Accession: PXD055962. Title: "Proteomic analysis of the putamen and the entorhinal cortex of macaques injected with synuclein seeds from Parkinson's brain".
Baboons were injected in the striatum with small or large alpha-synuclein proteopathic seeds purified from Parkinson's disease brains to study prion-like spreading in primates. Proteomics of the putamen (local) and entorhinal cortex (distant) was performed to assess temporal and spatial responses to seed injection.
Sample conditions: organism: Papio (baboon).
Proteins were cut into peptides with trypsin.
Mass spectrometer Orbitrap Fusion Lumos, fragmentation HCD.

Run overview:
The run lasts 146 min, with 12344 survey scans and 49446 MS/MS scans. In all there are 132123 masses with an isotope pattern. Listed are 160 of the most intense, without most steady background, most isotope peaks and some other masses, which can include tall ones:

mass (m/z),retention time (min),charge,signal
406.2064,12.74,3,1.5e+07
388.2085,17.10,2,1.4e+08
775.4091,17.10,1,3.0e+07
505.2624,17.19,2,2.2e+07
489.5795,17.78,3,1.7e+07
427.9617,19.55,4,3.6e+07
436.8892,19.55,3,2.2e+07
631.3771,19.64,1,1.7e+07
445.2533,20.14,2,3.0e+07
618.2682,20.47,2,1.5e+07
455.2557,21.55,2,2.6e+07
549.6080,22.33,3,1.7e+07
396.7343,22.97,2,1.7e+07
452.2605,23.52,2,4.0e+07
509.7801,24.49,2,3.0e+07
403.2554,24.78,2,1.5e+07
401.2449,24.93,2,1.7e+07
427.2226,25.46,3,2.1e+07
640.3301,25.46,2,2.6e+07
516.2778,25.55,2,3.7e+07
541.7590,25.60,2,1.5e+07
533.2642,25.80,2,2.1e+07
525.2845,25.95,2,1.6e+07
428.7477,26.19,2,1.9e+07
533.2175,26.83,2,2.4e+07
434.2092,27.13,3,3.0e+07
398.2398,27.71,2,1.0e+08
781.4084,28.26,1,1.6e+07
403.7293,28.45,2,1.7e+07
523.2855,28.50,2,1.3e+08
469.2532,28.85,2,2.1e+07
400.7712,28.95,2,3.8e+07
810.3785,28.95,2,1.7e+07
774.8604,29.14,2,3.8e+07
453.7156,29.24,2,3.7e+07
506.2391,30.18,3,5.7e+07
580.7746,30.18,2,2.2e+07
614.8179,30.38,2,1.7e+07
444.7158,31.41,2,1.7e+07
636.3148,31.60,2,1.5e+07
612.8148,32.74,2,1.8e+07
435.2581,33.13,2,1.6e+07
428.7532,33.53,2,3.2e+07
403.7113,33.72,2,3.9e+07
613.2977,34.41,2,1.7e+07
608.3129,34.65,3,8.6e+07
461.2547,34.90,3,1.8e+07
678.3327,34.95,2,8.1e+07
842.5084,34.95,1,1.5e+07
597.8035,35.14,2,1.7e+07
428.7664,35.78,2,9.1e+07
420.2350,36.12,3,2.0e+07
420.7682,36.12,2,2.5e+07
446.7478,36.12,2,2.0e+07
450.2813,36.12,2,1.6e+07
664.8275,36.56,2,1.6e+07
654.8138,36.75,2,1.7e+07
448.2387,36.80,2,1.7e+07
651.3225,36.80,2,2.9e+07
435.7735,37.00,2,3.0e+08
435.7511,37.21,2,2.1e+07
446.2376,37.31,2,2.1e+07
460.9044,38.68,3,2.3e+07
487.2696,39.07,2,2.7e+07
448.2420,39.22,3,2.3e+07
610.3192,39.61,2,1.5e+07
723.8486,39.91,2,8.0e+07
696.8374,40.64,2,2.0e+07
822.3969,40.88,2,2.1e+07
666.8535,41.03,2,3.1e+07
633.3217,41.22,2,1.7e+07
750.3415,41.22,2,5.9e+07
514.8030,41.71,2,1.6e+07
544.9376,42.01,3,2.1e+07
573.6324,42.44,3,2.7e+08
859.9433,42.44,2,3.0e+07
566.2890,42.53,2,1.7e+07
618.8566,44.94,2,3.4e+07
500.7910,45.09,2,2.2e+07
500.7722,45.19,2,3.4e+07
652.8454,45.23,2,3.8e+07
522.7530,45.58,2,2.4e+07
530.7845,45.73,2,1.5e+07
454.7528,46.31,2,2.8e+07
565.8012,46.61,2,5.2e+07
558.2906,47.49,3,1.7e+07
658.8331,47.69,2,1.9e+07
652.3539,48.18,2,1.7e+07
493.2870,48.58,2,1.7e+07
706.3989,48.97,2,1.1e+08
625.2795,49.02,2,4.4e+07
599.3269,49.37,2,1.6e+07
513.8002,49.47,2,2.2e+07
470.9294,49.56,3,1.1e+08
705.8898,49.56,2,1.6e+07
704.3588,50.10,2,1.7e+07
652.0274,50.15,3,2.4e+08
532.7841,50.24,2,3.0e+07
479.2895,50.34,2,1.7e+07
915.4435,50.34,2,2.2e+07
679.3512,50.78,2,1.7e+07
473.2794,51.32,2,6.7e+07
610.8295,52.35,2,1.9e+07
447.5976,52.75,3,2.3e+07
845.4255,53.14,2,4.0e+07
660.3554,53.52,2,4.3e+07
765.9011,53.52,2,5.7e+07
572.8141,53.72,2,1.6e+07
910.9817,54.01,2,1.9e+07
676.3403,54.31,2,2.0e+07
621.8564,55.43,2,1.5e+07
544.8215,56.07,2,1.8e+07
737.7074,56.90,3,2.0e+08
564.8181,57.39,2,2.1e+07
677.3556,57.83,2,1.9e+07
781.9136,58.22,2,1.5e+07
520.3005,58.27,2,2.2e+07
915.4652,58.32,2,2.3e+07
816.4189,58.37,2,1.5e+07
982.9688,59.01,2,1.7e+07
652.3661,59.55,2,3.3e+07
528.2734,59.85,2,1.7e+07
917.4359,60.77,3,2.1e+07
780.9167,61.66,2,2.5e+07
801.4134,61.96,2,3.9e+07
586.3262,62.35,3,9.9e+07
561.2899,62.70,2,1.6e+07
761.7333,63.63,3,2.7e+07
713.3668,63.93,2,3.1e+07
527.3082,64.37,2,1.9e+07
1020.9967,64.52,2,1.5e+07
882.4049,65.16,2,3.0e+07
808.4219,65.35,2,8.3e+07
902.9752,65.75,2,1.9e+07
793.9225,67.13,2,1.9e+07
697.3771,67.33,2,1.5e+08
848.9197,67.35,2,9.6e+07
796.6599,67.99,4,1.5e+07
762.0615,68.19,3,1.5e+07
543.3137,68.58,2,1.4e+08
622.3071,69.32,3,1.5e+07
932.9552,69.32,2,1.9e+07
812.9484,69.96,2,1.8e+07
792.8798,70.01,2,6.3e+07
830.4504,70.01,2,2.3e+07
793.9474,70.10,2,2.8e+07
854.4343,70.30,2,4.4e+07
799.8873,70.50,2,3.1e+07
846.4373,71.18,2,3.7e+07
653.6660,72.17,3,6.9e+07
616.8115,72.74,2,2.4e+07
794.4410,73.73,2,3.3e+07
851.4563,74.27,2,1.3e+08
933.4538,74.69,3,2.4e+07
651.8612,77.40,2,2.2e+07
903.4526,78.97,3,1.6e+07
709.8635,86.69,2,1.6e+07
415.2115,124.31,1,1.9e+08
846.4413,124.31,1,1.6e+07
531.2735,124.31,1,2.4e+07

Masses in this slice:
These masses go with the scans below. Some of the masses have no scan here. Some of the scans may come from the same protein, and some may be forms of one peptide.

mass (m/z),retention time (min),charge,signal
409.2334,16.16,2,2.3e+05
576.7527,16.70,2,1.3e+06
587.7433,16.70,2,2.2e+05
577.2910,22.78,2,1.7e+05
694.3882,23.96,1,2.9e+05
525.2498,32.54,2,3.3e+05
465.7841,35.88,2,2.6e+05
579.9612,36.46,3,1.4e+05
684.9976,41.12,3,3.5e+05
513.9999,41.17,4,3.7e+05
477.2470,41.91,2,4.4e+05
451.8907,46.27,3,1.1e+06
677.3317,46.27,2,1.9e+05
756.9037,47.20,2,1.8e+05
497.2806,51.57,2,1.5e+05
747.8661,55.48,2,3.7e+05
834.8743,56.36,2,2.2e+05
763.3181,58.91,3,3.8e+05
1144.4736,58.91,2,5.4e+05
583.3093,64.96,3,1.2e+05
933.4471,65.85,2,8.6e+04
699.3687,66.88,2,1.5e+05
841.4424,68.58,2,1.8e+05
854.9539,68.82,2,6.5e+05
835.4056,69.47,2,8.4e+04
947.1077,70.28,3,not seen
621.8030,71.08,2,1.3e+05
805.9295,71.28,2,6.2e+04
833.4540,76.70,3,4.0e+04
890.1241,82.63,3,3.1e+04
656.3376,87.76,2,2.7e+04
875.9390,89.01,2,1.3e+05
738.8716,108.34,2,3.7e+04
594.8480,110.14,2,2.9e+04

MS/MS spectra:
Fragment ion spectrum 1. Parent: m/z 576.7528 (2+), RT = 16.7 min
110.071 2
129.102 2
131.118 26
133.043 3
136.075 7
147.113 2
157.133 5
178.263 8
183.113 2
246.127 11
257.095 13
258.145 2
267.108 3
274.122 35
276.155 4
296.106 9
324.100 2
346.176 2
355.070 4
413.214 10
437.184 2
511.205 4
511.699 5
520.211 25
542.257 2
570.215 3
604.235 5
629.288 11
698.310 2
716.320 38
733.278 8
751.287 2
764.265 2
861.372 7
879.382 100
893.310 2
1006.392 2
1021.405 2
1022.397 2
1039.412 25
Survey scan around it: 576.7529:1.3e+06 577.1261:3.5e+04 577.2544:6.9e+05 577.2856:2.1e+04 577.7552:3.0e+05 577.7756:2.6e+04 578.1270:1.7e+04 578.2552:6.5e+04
Peak annotations:
imm H 110.071
y1-H2O 129.102
imm C(cam) 133.043
imm Y 136.075
y1 147.113
a2 246.127
y2-H2O 258.145
int. EH 267.108
b2 274.122
y2 276.155
int. C(+57.02)Y-CO 296.106
int. C(+57.02)Y 324.100
y3 413.214
b3 437.184
y8-H2O²⁺ 511.205
y8-NH3²⁺ 511.699
y8²⁺ 520.211
y4 542.257
y5 629.288
y6-H2O 698.310
y6 716.320
y7-H2O 861.372
y7 879.382
b8 1006.392
y8-H2O 1021.405
y8 1039.412
Sequence: LC(+57.02)YSSEHEK
Certainty: almost certain

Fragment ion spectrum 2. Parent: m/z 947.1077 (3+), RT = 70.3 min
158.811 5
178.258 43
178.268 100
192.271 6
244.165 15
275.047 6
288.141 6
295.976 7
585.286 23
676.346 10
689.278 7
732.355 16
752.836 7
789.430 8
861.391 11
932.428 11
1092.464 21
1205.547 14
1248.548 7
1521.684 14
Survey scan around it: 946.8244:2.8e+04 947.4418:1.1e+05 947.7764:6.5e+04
Peak annotations:
y2 244.165
y5 585.286
b5 676.346
y6 732.355
b13-NH3²⁺ 752.836
b6 789.430
y7 861.391
y8 932.428
y9 1092.464
y10 1205.547
b13 1521.684
Sequence: LYYHVLGTDQSEDILC(+57.02)AEFPDEPK
Certainty: highly likely

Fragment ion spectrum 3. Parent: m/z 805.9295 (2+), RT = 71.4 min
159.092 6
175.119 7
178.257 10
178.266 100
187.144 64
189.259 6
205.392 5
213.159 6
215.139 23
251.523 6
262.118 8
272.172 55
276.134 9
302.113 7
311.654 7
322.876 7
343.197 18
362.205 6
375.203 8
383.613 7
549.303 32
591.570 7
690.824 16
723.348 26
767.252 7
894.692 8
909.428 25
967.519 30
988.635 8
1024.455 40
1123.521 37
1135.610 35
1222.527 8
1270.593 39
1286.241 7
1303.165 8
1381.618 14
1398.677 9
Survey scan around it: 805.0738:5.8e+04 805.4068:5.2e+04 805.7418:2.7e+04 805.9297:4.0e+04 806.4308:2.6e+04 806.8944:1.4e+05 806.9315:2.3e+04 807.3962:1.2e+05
Peak annotations:
y1 175.119
a2 187.144
b2 215.139
y2 272.172
b3 362.205
int. LFN 375.203
y9 967.519
y11 1135.610
Sequence: TLFNPAPAIADLDPR
Certainty: highly likely

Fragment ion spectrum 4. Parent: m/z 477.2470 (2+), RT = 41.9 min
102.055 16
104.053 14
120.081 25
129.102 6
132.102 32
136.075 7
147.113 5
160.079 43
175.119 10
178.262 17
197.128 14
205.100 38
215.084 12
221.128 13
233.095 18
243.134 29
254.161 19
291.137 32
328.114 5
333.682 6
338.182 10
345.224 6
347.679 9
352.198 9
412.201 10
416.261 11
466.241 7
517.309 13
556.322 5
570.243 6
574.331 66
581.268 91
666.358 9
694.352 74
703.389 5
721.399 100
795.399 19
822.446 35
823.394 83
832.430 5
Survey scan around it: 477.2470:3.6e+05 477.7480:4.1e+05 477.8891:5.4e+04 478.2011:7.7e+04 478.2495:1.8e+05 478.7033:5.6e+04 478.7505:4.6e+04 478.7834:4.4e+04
Peak annotations:
imm M 104.053
imm F 120.081
y1 175.119
a2 205.100
b2-H2O 215.084
b2 233.095
y3 345.224
y7-H2O²⁺ 352.198
y4 416.261
y5 517.309
y6-H2O 556.322
y6 574.331
y7-H2O 703.389
y7 721.399
y8 822.446
Sequence: MTFGTAGLR
Certainty: almost certain

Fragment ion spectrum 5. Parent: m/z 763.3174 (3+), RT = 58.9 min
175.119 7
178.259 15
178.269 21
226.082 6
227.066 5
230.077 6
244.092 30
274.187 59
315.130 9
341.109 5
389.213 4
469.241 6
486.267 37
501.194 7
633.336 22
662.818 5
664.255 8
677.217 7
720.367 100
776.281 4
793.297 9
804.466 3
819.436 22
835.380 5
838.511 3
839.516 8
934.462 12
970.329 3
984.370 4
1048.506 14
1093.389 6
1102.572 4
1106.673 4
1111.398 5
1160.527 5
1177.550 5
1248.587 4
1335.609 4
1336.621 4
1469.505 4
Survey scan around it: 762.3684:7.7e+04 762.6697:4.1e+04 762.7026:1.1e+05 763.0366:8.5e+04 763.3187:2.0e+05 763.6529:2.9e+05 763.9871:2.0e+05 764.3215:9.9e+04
Peak annotations:
y1 175.119
b2-H2O 226.082
b2-NH3 227.066
int. ND 230.077
b2 244.092
y2 274.187
b3 315.130
y3 389.213
y4-NH3 469.241
y4 486.267
b5 501.194
y5 633.336
b6 664.255
y6 720.367
b7 793.297
y7 819.436
y8 934.462
y9 1048.506
b10-H2O 1093.389
b10 1111.398
y10-NH3 1160.527
y10 1177.550
y11 1248.587
y12 1335.609
y12 M+1 1336.621
b13 1469.505
Sequence: DQAGEYEC(+57.02)SAENDVSFPDVR
Certainty: almost certain

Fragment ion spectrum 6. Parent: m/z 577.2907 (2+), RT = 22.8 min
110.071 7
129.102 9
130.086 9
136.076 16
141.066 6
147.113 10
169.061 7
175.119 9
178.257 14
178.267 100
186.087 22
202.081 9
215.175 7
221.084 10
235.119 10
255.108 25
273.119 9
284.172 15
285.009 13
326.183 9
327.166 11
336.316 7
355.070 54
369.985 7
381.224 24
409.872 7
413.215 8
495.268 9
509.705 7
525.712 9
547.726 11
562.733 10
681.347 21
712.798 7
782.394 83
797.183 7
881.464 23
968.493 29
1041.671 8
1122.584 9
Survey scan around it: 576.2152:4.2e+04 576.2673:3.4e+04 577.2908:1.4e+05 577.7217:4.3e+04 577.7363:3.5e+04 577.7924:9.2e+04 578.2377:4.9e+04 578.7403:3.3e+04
Peak annotations:
imm H 110.071
y1-H2O 129.102
y1-NH3 130.086
y1 147.113
b2-NH3 169.061
b2 186.087
int. NS 202.081
int. PH 235.119
b3-H2O 255.108
b3 273.119
y2 284.172
y3 381.224
y4 495.268
y5 681.347
y6 782.394
y7 881.464
y8 968.493
Sequence: ANSVTWNPHK
Certainty: almost certain

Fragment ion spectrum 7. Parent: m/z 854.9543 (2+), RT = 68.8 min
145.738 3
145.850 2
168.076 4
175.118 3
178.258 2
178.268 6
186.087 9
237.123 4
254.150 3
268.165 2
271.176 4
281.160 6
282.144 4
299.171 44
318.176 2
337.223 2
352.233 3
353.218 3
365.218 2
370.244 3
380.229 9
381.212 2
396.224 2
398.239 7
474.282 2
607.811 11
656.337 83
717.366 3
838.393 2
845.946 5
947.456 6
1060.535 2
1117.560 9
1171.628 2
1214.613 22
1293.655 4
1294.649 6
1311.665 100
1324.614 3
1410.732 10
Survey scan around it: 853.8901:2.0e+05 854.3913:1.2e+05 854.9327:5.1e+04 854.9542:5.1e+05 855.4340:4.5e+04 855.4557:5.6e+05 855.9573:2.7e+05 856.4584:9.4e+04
Peak annotations:
b2-H2O 168.076
y1 175.118
b2 186.087
int. PGL 268.165
a3 271.176
b3-H2O 281.160
b3-NH3 282.144
b3 299.171
int. PPGL 365.218
a4 370.244
b4-H2O 380.229
b4-NH3 381.212
b4 398.239
y3 474.282
y10²⁺ 607.811
y11²⁺ 656.337
y5 717.366
precursor-H2O²⁺ 845.946
y7 947.456
y8 1060.535
y9 1117.560
y10 1214.613
y11-H2O 1293.655
y11-NH3 1294.649
y11 1311.665
y12 1410.732
Sequence: QGIVPPGLTENELWR
Certainty: almost certain

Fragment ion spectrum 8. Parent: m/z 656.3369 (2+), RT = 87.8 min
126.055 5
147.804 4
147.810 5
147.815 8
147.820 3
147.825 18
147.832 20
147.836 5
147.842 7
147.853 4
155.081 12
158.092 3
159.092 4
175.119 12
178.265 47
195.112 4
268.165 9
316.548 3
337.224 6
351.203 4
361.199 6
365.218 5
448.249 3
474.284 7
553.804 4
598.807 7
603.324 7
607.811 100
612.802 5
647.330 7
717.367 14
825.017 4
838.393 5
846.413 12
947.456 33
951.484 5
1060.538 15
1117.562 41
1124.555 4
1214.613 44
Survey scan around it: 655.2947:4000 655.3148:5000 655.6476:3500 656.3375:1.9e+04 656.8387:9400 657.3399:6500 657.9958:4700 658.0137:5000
Against scan 7, this peptide measures about 397.23 Da lighter. Shared peaks include that scan's y1, y3, y5, y7, y8, y9, y10 and y10²⁺.
Peak annotations:
int. PG 155.081
y1-NH3 158.092
imm W 159.092
y1 175.119
b2 195.112
int. PGL 268.165
a4 337.224
y2 361.199
b4 365.218
y3 474.284
y10-H2O²⁺ 598.807
y4 603.324
y10²⁺ 607.811
precursor-H2O²⁺ 647.330
y5 717.367
b8 838.393
y6 846.413
y7 947.456
b9 951.484
y8 1060.538
y9 1117.562
y10 1214.613
Sequence: PPGLTENELWR
Certainty: almost certain

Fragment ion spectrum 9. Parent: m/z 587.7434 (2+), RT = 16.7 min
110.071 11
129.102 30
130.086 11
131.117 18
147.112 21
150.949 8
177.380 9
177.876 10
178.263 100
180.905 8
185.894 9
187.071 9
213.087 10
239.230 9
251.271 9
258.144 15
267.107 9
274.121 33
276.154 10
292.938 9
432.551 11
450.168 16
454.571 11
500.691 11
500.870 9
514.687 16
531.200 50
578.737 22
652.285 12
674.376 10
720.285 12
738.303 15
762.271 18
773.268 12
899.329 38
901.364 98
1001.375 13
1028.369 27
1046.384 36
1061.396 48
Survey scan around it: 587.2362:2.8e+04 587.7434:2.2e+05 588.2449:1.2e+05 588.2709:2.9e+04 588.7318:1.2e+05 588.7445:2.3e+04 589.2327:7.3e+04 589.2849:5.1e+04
Compared with scan 1, the neutral mass is about 21.98 Da heavier. The peaks in common include scan 1's b2, y1 and y2. Moved by the same mass, divided by the ion's charge: that scan's b8 to 1028.369, y6 to 738.303, y7 to 901.364, y8 to 1061.396, y8²⁺ to 531.200.
Peak annotations:
imm H 110.071
y1-H2O 129.102
y1-NH3 130.086
y1 147.112
y2-H2O 258.144
int. HE 267.107
b2 274.121
y2 276.154
b7²⁺ 450.168
b8²⁺ 514.687
y8²⁺ 531.200
precursor-H2O²⁺ 578.737
y6-H2O 720.285
y6 738.303
b6 762.271
b7 899.329
y7 901.364
b8 1028.369
y8 1061.396
Sequence: LC(+57.02)YSSEHEK with a sodium ion in place of a proton (+21.982 Da) (unlocalised)
Certainty: highly likely

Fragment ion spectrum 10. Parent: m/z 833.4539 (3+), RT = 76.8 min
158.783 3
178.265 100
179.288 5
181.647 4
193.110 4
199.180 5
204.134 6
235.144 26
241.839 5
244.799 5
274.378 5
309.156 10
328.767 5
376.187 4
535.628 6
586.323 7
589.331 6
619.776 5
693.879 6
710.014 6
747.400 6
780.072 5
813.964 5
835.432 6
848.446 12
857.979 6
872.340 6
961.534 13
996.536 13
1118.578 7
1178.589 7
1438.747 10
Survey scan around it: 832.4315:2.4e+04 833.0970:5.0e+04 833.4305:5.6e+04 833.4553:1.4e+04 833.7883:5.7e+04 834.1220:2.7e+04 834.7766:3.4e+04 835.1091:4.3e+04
Peak annotations:
y2 204.134
b3 376.187
b5 586.323
y6 589.331
y15²⁺ 693.879
y8 747.400
y9 848.446
y10 961.534
b15 1438.747
Sequence: FLDPLPASGITPGATVLTASGQTVGK
Certainty: highly likely

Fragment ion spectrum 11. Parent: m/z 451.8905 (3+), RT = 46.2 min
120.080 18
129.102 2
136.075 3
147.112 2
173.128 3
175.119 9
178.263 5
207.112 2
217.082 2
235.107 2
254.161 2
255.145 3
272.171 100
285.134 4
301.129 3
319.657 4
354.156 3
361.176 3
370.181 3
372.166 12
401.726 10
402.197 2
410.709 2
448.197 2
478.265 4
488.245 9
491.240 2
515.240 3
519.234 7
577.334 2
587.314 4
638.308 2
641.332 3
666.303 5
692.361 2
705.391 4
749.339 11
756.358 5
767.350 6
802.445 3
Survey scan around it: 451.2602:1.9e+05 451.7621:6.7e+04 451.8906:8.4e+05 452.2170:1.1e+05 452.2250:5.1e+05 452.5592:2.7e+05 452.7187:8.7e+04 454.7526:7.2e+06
Peak annotations:
imm F 120.080
imm Y 136.075
y1 175.119
a2 207.112
int. TD 217.082
b2 235.107
y2-H2O 254.161
y2-NH3 255.145
y2 272.171
int. HF 285.134
int. YH 301.129
b3-H2O 354.156
b3 372.166
int. YHF 448.197
y4 488.245
a4 491.240
b4 519.234
y5 587.314
a5 638.308
b5 666.303
b6-H2O 749.339
b6 767.350
Sequence: AYHFFTVTDPR
Certainty: almost certain

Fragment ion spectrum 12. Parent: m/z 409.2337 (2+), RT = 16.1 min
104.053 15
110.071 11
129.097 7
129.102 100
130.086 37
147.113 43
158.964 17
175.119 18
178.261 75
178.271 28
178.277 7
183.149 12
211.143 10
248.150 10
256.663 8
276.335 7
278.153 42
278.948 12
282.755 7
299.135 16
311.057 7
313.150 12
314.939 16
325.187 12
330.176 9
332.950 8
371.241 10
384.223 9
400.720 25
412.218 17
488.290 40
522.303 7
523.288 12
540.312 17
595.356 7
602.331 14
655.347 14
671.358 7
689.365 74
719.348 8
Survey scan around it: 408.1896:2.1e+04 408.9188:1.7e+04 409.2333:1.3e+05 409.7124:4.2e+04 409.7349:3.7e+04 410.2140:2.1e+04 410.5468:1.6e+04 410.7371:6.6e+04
Peak annotations:
imm M 104.053
y1-H2O 129.102
y1-NH3 130.086
y1 147.113
int. PI-CO 183.149
int. PI 211.143
y2 278.153
int. SNP 299.135
b3-NH3 313.150
int. NPI 325.187
b3 330.176
precursor-NH3²⁺ 400.720
int. SNPI 412.218
y4 488.290
b5-H2O 522.303
b5-NH3 523.288
b5 540.312
y5 602.331
b6 671.358
y6 689.365
Sequence: KSNPIMK
Certainty: almost certain

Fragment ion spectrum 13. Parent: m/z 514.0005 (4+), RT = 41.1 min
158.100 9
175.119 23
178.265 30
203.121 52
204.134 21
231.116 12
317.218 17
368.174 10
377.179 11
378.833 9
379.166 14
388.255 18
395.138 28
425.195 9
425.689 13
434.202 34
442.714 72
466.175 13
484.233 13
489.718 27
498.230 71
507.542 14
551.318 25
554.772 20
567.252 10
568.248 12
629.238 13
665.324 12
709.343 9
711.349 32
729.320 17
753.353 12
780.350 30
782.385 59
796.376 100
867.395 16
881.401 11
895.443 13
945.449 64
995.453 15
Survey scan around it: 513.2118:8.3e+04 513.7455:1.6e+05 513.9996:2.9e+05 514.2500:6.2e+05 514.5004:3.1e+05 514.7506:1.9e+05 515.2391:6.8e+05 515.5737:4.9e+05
Peak annotations:
y2 204.134
y3 317.218
b7-H2O²⁺ 368.174
b7²⁺ 377.179
y4 388.255
int. YAC(+57.02) 395.138
b8-H2O²⁺ 425.195
b8-NH3²⁺ 425.689
b8²⁺ 434.202
int. AC(+57.02)YA 466.175
b9-NH3²⁺ 489.718
b9²⁺ 498.230
y5 551.318
b10²⁺ 554.772
b5 567.252
y6 711.349
b7 753.353
y7 782.385
b8 867.395
y8 945.449
b9 995.453
Sequence: KDHADVSNQLYAC(+57.02)YAIGK
Certainty: almost certain

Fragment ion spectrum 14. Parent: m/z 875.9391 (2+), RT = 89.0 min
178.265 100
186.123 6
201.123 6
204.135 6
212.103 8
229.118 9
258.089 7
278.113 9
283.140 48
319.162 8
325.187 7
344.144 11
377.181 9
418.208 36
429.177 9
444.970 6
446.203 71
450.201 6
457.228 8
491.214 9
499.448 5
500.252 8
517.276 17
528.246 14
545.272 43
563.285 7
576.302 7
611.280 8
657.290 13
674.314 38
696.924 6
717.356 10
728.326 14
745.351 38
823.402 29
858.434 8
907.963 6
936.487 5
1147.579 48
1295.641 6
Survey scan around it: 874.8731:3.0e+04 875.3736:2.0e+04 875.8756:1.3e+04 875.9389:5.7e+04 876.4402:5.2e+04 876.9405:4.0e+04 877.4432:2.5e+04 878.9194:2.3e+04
Peak annotations:
y2-H2O 186.123
a2 201.123
y2 204.135
b2 229.118
y3 319.162
int. PNL 325.187
int. DLD 344.144
y4 450.201
b4 457.228
int. DLDF 491.214
y5-H2O 545.272
y5 563.285
y7 823.402
y8 936.487
y10 1147.579
Sequence: LDLDFPNLPYLMDGK
Certainty: almost certain

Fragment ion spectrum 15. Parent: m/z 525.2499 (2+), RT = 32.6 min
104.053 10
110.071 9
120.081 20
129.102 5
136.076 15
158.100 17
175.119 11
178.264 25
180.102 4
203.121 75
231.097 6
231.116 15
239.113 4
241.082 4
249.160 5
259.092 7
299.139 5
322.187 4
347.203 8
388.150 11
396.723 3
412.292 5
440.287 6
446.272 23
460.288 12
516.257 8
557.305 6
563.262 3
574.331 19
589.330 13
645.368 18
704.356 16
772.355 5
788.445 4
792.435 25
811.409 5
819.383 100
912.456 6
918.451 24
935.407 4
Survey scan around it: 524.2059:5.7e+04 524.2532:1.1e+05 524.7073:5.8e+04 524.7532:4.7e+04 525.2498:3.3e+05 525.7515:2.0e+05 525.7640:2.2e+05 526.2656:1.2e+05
Peak annotations:
imm M 104.053
y1 175.119
a2 203.121
b2 231.116
y3 347.203
y4 460.288
y5 589.330
y6 704.356
y7 819.383
y8 918.451
Sequence: MVDDELATR
Certainty: almost certain

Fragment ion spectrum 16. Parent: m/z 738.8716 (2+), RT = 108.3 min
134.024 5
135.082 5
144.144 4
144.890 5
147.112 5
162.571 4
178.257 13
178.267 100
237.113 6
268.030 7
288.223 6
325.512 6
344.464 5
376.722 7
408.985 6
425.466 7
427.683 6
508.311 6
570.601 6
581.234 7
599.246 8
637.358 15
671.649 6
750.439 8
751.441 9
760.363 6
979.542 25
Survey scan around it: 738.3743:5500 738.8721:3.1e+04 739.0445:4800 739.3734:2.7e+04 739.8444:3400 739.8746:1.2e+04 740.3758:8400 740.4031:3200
Peak annotations:
y1 147.112
y6 637.358
y7 750.439
Sequence: DYFGPFLTSSKSK
Certainty: highly likely

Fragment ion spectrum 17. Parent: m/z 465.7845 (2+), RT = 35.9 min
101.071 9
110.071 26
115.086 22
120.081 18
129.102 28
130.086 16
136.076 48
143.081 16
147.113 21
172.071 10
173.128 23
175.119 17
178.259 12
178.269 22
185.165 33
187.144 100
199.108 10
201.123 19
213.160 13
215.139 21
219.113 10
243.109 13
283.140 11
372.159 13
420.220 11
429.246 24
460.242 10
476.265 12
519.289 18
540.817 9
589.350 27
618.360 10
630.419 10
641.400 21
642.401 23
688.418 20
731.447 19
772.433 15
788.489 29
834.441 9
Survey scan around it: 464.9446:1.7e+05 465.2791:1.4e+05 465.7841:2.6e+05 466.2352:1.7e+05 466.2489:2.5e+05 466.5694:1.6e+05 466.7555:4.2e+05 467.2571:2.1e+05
Peak annotations:
a2 115.086
y1-H2O 129.102
y1-NH3 130.086
b2 143.081
y1 147.113
b4-H2O 283.140
y6 630.419
y8 788.489
Sequence: AAGTSGLILK
Certainty: highly likely

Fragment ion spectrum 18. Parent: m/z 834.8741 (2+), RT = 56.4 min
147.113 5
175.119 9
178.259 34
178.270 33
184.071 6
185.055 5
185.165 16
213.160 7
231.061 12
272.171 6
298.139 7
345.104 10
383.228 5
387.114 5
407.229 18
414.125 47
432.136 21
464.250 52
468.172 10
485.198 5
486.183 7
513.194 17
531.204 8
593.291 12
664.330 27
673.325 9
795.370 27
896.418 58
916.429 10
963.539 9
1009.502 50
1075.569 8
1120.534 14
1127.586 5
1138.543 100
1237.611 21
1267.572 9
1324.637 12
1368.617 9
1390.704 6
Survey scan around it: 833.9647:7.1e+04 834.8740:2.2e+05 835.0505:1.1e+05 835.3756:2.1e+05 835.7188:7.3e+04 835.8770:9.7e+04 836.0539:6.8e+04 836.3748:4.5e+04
Peak annotations:
y1 147.113
b2 231.061
b3 345.104
y3 407.229
b4-H2O 414.125
b4 432.136
y4 464.250
b5-H2O 513.194
b5 531.204
y5 593.291
y6 664.330
y7 795.370
y8 896.418
y9 1009.502
y10-H2O 1120.534
y10 1138.543
y11 1237.611
y12 1324.637
Sequence: DDNSVELTMAEGPYK
Certainty: almost certain

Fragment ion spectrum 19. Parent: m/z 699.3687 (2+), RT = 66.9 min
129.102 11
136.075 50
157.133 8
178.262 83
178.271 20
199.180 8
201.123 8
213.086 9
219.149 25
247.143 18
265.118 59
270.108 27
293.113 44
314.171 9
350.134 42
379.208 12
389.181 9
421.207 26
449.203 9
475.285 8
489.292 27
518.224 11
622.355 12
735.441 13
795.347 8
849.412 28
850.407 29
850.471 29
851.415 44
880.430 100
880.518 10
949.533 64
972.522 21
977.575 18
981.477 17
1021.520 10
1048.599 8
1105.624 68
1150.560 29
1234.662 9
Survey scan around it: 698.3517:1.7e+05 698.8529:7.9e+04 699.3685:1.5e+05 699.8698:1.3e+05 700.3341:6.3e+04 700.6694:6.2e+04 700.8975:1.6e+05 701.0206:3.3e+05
Peak annotations:
y1-H2O 129.102
imm Y 136.075
a2 265.118
b2 293.113
int. VVD 314.171
b3 350.134
a4 421.207
b4 449.203
y4 475.285
y5 622.355
y6 735.441
y7 850.471
y8 949.533
y9 1048.599
y10 1105.624
y11 1234.662
Sequence: YEGVVDIFQTVK
Certainty: almost certain
Probable second peptide in the scan: GPDFTPAFADFGR (2+, m/z 699.33): b3 270.108, y3 379.208, b5 518.224, y8 880.430, y9 981.477

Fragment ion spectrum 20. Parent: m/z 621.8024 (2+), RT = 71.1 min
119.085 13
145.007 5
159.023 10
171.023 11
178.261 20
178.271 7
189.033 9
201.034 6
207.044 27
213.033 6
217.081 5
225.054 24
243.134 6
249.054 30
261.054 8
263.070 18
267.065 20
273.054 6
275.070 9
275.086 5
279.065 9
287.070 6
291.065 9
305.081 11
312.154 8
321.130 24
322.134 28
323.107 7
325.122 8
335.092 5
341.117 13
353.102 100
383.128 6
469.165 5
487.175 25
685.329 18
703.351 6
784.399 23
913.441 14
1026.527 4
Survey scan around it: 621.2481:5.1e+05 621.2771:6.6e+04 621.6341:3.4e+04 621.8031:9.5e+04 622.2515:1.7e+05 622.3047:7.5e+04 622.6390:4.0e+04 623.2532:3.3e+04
Peak annotations:
b2 217.081
b3-H2O 312.154
y5 685.329
y6 784.399
y7 913.441
y8 1026.527
Sequence: DTLEVSEFFR
Certainty: highly likely

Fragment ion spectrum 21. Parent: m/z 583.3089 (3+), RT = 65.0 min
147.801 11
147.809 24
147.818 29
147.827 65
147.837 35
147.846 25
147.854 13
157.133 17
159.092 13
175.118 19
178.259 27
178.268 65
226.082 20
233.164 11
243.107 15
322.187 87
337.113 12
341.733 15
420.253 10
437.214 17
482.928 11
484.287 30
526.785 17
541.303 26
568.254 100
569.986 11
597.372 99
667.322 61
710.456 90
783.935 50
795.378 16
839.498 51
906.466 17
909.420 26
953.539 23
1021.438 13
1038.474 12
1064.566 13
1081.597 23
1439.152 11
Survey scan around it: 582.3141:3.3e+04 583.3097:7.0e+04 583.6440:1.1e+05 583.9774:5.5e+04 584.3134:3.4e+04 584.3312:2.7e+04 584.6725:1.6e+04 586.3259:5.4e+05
Peak annotations:
y1 175.118
int. NQ 243.107
y2 322.187
b7²⁺ 420.253
y3 437.214
b4 484.287
b9²⁺ 541.303
y4 568.254
b5 597.372
y5 667.322
b6 710.456
y6 795.378
b7 839.498
y7 909.420
b8 953.539
y8-NH3 1021.438
y8 1038.474
b9-NH3 1064.566
b9 1081.597
Sequence: IRVDIIENQVMDFR
Certainty: almost certain

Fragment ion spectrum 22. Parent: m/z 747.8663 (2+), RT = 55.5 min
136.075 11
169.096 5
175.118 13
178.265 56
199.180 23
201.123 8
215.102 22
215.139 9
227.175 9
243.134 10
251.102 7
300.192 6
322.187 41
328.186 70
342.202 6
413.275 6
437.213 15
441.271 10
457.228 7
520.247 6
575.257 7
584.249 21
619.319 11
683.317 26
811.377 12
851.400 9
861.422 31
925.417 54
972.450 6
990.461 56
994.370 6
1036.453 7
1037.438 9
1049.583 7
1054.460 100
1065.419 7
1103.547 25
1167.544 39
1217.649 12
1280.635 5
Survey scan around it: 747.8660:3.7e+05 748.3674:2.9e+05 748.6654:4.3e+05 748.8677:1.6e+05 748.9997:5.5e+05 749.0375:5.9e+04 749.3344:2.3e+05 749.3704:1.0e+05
Against scan 21, the neutral mass is about 253.19 Da lighter. The peaks in common include that scan's y1, y2 and y3.
Peak annotations:
y1 175.118
int. II-CO 199.180
b2 215.102
int. IE-CO 215.139
int. II 227.175
int. IE 243.134
a3 300.192
y2 322.187
b3 328.186
int. DII 342.202
a4 413.275
y3 437.213
b4 441.271
y4-CH4SO 520.247
y4 584.249
y5-CH4SO 619.319
y5 683.317
y6 811.377
y7-CH4SO 861.422
y7 925.417
y8-CH4SO 990.461
y8-H2O 1036.453
y8-NH3 1037.438
y8 1054.460
y9-CH4SO 1103.547
y9 1167.544
y10 1280.635
Sequence: VDIIENQVM(+15.99)DFR
Certainty: almost certain

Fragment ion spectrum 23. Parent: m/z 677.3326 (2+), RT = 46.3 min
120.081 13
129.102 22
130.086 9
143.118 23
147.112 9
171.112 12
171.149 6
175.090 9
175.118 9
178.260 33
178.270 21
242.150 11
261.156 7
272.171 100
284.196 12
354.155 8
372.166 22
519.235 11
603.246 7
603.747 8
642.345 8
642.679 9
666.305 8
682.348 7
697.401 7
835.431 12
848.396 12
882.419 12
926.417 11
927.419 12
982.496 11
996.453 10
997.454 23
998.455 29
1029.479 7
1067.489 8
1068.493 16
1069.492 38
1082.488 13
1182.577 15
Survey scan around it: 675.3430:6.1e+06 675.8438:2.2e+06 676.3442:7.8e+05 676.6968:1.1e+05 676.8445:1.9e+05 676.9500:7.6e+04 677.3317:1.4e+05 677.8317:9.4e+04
Same neutral mass as scan 11, in a different charge state and at about the same time. Recurring here: scan 11's b3, b4, b5, y1 and y2.
Peak annotations:
imm F 120.081
y1 175.118
y2 272.171
b3-H2O 354.155
b3 372.166
b4 519.235
b5 666.305
y7 835.431
y8 982.496
b9 1082.488
Sequence: AYHFFTVTDPR
Certainty: almost certain

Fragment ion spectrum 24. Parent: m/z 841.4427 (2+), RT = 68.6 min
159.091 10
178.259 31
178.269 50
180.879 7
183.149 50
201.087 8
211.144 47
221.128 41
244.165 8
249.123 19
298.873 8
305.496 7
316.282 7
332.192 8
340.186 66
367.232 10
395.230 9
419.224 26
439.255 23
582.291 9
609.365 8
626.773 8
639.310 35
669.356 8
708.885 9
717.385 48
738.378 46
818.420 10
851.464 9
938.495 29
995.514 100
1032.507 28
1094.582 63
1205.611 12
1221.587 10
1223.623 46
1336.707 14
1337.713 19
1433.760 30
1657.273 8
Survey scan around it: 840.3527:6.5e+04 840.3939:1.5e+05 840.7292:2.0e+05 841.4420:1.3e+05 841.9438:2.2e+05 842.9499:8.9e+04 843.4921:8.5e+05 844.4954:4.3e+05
Peak annotations:
int. PL-CO 183.149
int. PL 211.144
a2 221.128
b2 249.123
y3 332.192
int. PLE 340.186
y4 419.224
int. PLEV 439.255
y5 582.291
y6 639.310
b6-H2O 669.356
y14²⁺ 717.385
y7 738.378
y8 851.464
y9 938.495
y10 995.514
y11 1094.582
y12-H2O 1205.611
y12 1223.623
y13 1336.707
y13 M+1 1337.713
y14 1433.760
Sequence: TFPLEVGSIVGYSGQK
Certainty: almost certain

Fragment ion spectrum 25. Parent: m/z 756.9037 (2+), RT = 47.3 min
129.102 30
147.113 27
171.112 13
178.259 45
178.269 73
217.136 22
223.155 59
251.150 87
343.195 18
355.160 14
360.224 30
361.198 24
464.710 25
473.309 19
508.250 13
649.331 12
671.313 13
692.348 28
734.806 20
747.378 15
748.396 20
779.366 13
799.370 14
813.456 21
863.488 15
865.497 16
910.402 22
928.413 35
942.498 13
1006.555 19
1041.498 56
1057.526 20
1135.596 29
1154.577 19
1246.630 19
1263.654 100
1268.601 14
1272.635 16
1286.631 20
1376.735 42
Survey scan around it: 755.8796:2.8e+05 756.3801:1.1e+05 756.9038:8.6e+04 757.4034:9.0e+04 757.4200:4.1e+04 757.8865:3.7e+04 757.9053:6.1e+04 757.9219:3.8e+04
Peak annotations:
precursor-NH3²⁺ 748.396
y9 813.456
y10 942.498
y11 1057.526
b13-H2O 1263.654
y13-H2O 1268.601
y13 1286.631
Sequence: LLTQDEGPALVSGGR
Certainty: highly likely
Probable second peptide in the scan: HLQEYQELLNVK (2+, m/z 757.40): y1 147.113, b2 251.150, y3 360.224, y4 473.309, b4 508.250, b5 671.313, b6 799.370, b7 928.413, y8 1006.555, b8 1041.498, y9 1135.596, b9 1154.577, y11 1376.735

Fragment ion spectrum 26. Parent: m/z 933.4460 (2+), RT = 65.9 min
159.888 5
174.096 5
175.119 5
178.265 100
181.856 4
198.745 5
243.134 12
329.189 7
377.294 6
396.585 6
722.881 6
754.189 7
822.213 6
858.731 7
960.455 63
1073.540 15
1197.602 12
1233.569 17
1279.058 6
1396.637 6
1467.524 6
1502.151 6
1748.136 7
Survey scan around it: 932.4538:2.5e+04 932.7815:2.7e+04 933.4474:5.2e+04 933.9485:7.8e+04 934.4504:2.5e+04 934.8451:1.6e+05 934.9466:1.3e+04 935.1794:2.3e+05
Peak annotations:
y1 175.119
b2 243.134
y9 960.455
y10 1073.540
y11 1233.569
y12 1396.637
Sequence: LELNYC(+57.02)IPMGVQTGDR
Certainty: highly likely

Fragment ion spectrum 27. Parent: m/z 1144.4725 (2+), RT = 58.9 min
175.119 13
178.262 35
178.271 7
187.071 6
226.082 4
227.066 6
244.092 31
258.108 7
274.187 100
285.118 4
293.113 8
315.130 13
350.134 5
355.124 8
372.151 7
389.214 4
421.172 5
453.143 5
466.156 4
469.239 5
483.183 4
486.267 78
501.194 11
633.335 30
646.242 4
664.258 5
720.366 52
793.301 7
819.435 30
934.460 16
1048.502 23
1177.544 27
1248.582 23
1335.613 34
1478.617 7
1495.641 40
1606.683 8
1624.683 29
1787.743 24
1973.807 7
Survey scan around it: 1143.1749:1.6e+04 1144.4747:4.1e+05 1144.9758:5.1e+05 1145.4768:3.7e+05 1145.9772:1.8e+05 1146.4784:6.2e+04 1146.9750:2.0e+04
Same neutral mass as scan 5, at another charge and at about the same time. The peaks in common include scan 5's y5, y6, y7, y8, y9, y10, y11 and y12.
Peak annotations:
y1 175.119
int. GE 187.071
b2-H2O 226.082
b2-NH3 227.066
b2 244.092
int. AGE 258.108
y2 274.187
int. EY 293.113
b3 315.130
int. GEY 350.134
b4-NH3 355.124
b4 372.151
y3 389.214
int. AGEY 421.172
int. YEC(+57.02) 453.143
y4-NH3 469.239
b5-H2O 483.183
y4 486.267
b5 501.194
y5 633.335
b6-H2O 646.242
b6 664.258
y6 720.366
b7 793.301
y7 819.435
y8 934.460
y9 1048.502
y10 1177.544
y11 1248.582
y12 1335.613
y13-NH3 1478.617
y13 1495.641
y14-H2O 1606.683
y14 1624.683
y15 1787.743
y17 1973.807
Sequence: DQAGEYEC(+57.02)SAENDVSFPDVR
Certainty: almost certain

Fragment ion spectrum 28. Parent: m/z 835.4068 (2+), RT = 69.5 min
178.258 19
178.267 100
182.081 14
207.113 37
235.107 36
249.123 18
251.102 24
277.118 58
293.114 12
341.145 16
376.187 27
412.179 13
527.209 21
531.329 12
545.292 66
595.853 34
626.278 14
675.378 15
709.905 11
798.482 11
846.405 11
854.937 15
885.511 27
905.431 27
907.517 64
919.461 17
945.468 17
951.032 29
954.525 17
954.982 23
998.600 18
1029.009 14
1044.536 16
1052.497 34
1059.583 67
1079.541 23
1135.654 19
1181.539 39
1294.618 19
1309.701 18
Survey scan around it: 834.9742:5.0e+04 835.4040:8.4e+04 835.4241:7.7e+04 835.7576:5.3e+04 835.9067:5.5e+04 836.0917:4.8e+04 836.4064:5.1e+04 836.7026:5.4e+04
Peak annotations:
a2 249.123
b2 277.118
b3 376.187
y5 531.329
y7 675.378
y9 905.431
y10 1052.497
y11 1181.539
y12 1294.618
Sequence: FEVIEFDDGSGSVLR
Certainty: almost certain

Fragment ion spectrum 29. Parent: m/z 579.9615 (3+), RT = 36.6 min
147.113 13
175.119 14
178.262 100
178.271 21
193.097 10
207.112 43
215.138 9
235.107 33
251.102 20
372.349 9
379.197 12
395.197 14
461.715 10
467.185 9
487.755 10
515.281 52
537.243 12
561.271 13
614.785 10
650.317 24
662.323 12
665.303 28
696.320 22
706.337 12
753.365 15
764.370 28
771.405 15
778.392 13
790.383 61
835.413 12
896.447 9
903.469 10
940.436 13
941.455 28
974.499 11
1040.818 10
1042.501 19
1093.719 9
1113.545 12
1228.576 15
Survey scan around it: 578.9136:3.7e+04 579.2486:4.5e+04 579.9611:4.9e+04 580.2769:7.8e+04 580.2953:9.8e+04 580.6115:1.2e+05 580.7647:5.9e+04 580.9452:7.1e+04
Peak annotations:
y1 175.119
b8²⁺ 487.755
y4 537.243
b5 662.323
y5 665.303
y6 764.370
y7-CH4SO 771.405
b6 790.383
y7 835.413
b7 903.469
b8 974.499
Sequence: NRLDYQIAVQNM(+15.99)TR
Certainty: more likely than not

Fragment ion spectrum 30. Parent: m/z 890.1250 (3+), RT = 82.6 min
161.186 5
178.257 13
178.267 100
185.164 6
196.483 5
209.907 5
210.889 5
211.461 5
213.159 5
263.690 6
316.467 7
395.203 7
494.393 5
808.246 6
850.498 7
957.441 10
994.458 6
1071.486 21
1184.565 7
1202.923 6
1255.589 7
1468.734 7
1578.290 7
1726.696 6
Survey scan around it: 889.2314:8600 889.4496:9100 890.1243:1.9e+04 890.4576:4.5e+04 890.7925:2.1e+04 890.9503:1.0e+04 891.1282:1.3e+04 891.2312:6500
Peak annotations:
a2 185.164
b2 213.159
y3 395.203
b8 850.498
y8 957.441
y18-NH3²⁺ 994.458
y9 1071.486
y10 1184.565
Sequence: VILQPIEGIVGSDYINANYVDGYR
Certainty: highly likely

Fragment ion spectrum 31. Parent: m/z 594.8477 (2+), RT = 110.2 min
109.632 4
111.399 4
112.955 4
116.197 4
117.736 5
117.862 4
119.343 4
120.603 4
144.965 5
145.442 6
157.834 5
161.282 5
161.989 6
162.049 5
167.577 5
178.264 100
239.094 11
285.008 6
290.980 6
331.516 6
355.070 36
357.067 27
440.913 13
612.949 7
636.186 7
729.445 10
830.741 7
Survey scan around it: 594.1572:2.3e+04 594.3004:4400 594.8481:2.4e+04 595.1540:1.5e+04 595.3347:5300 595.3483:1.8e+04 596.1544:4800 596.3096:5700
Peak annotations:
b6 729.445
Sequence: RKMVTLGANAK
Certainty: about even

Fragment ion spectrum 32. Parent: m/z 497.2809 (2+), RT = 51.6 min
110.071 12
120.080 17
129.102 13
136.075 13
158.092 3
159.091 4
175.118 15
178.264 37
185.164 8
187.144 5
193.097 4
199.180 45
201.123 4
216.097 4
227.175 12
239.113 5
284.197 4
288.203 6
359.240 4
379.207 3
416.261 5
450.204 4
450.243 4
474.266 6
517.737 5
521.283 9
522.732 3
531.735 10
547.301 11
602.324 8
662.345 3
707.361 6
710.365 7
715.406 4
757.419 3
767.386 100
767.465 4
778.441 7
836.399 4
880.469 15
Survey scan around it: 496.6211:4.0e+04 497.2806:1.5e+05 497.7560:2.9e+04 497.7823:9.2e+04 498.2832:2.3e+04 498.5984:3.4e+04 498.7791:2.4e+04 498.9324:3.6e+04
Peak annotations:
imm Y 136.075
y1-NH3 158.092
y1 175.118
a2 199.180
b2 227.175
b3 284.197
y2 288.203
y3 416.261
y4 547.301
y5 710.365
y6 767.386
y7 880.469
Sequence: LLGYMQLR
Certainty: almost certain

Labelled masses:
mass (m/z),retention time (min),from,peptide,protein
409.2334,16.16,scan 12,KSNPIMK,cytb
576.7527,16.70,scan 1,LC(+57.02)YSSEHEK,Glutathione S-transferase (A0A096N2L3)
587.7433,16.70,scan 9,"LC(+57.02)YSSEHEK plus a sodium ion in place of a proton (+21.982 Da), site not determined",Glutathione S-transferase (A0A096N2L3)
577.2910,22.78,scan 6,ANSVTWNPHK,GAD2
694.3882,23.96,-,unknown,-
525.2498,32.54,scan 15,MVDDELATR,PDHX
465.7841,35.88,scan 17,AAGTSGLILK,ITPKA
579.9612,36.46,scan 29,NRLDYQIAVQNM(+15.99)TR (uncertain),-
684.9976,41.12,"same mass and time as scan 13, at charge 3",KDHADVSNQLYAC(+57.02)YAIGK,ATP6V1B2
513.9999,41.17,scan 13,KDHADVSNQLYAC(+57.02)YAIGK,ATP6V1B2
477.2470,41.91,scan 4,MTFGTAGLR,PGM2L1
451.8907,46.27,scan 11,AYHFFTVTDPR,SFXN1
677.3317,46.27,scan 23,AYHFFTVTDPR,SFXN1
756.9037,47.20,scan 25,LLTQDEGPALVSGGR,IBA57
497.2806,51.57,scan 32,LLGYMQLR,ND1
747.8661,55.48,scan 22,VDIIENQVM(+15.99)DFR,Glutathione S-transferase (A0A096N2L3)
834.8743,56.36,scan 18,DDNSVELTMAEGPYK,GANAB
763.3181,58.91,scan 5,DQAGEYEC(+57.02)SAENDVSFPDVR,NEGR1
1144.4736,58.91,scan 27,DQAGEYEC(+57.02)SAENDVSFPDVR,NEGR1
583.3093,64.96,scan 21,IRVDIIENQVMDFR,Glutathione S-transferase (A0A096N2L3)
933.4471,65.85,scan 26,LELNYC(+57.02)IPMGVQTGDR,SAMM50
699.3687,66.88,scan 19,YEGVVDIFQTVK,PTPRS
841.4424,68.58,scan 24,TFPLEVGSIVGYSGQK,PREP
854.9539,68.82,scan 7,QGIVPPGLTENELWR,SFXN1
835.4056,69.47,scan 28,FEVIEFDDGSGSVLR,a variant or close relative of PTPRS
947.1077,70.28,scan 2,LYYHVLGTDQSEDILC(+57.02)AEFPDEPK,PREP
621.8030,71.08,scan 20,DTLEVSEFFR,ITPKA
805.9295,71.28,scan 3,TLFNPAPAIADLDPR,RBKS
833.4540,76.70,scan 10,FLDPLPASGITPGATVLTASGQTVGK,IBA57
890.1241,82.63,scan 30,VILQPIEGIVGSDYINANYVDGYR,PTPRS
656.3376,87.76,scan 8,PPGLTENELWR,SFXN1
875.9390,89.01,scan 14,LDLDFPNLPYLMDGK,Glutathione S-transferase (A0A096N2L3)
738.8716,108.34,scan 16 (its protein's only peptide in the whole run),DYFGPFLTSSKSK,PTCHD3 (rests on one peptide)
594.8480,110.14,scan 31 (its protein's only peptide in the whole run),RKMVTLGANAK (uncertain),"TRIM37, if the peptide is right (rests on one peptide)"

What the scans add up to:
- Scans 1, 9, 14, 21 and 22: 4 peptides of Glutathione S-transferase (A0A096N2L3, Papio anubis). These scans cover residues 57-71, 99-112 and 118-126 of its 225 residues.
- Scans 2 and 24: 2 peptides of Prolyl endopeptidase (PREP, A0A096NAZ8, Papio anubis). These scans cover residues 321-344 and 485-500 of its 821 residues.
- Scans 7, 8, 11 and 23: 3 peptides of Sidoreflexin (SFXN1, A0A096N463, Papio anubis). These scans cover residues 30-40 and 61-75 of its 327 residues.
- Scans 10 and 25: 2 peptides of Iron-sulfur cluster assembly factor IBA57, mitochondrial (IBA57, A0A096MP42, Papio anubis). These scans cover residues 333-347 and 419-444 of its 491 residues.
- Scans 17 and 20: 2 peptides of Kinase (ITPKA, A0A096NTN1, Papio anubis). These scans cover residues 200-209 and 382-391 of its 461 residues.
- Scans 19, 28 and 30: 3 peptides of Receptor-type tyrosine-protein phosphatase S (PTPRS, A0A2I3LET0, Papio anubis) or of its close relatives.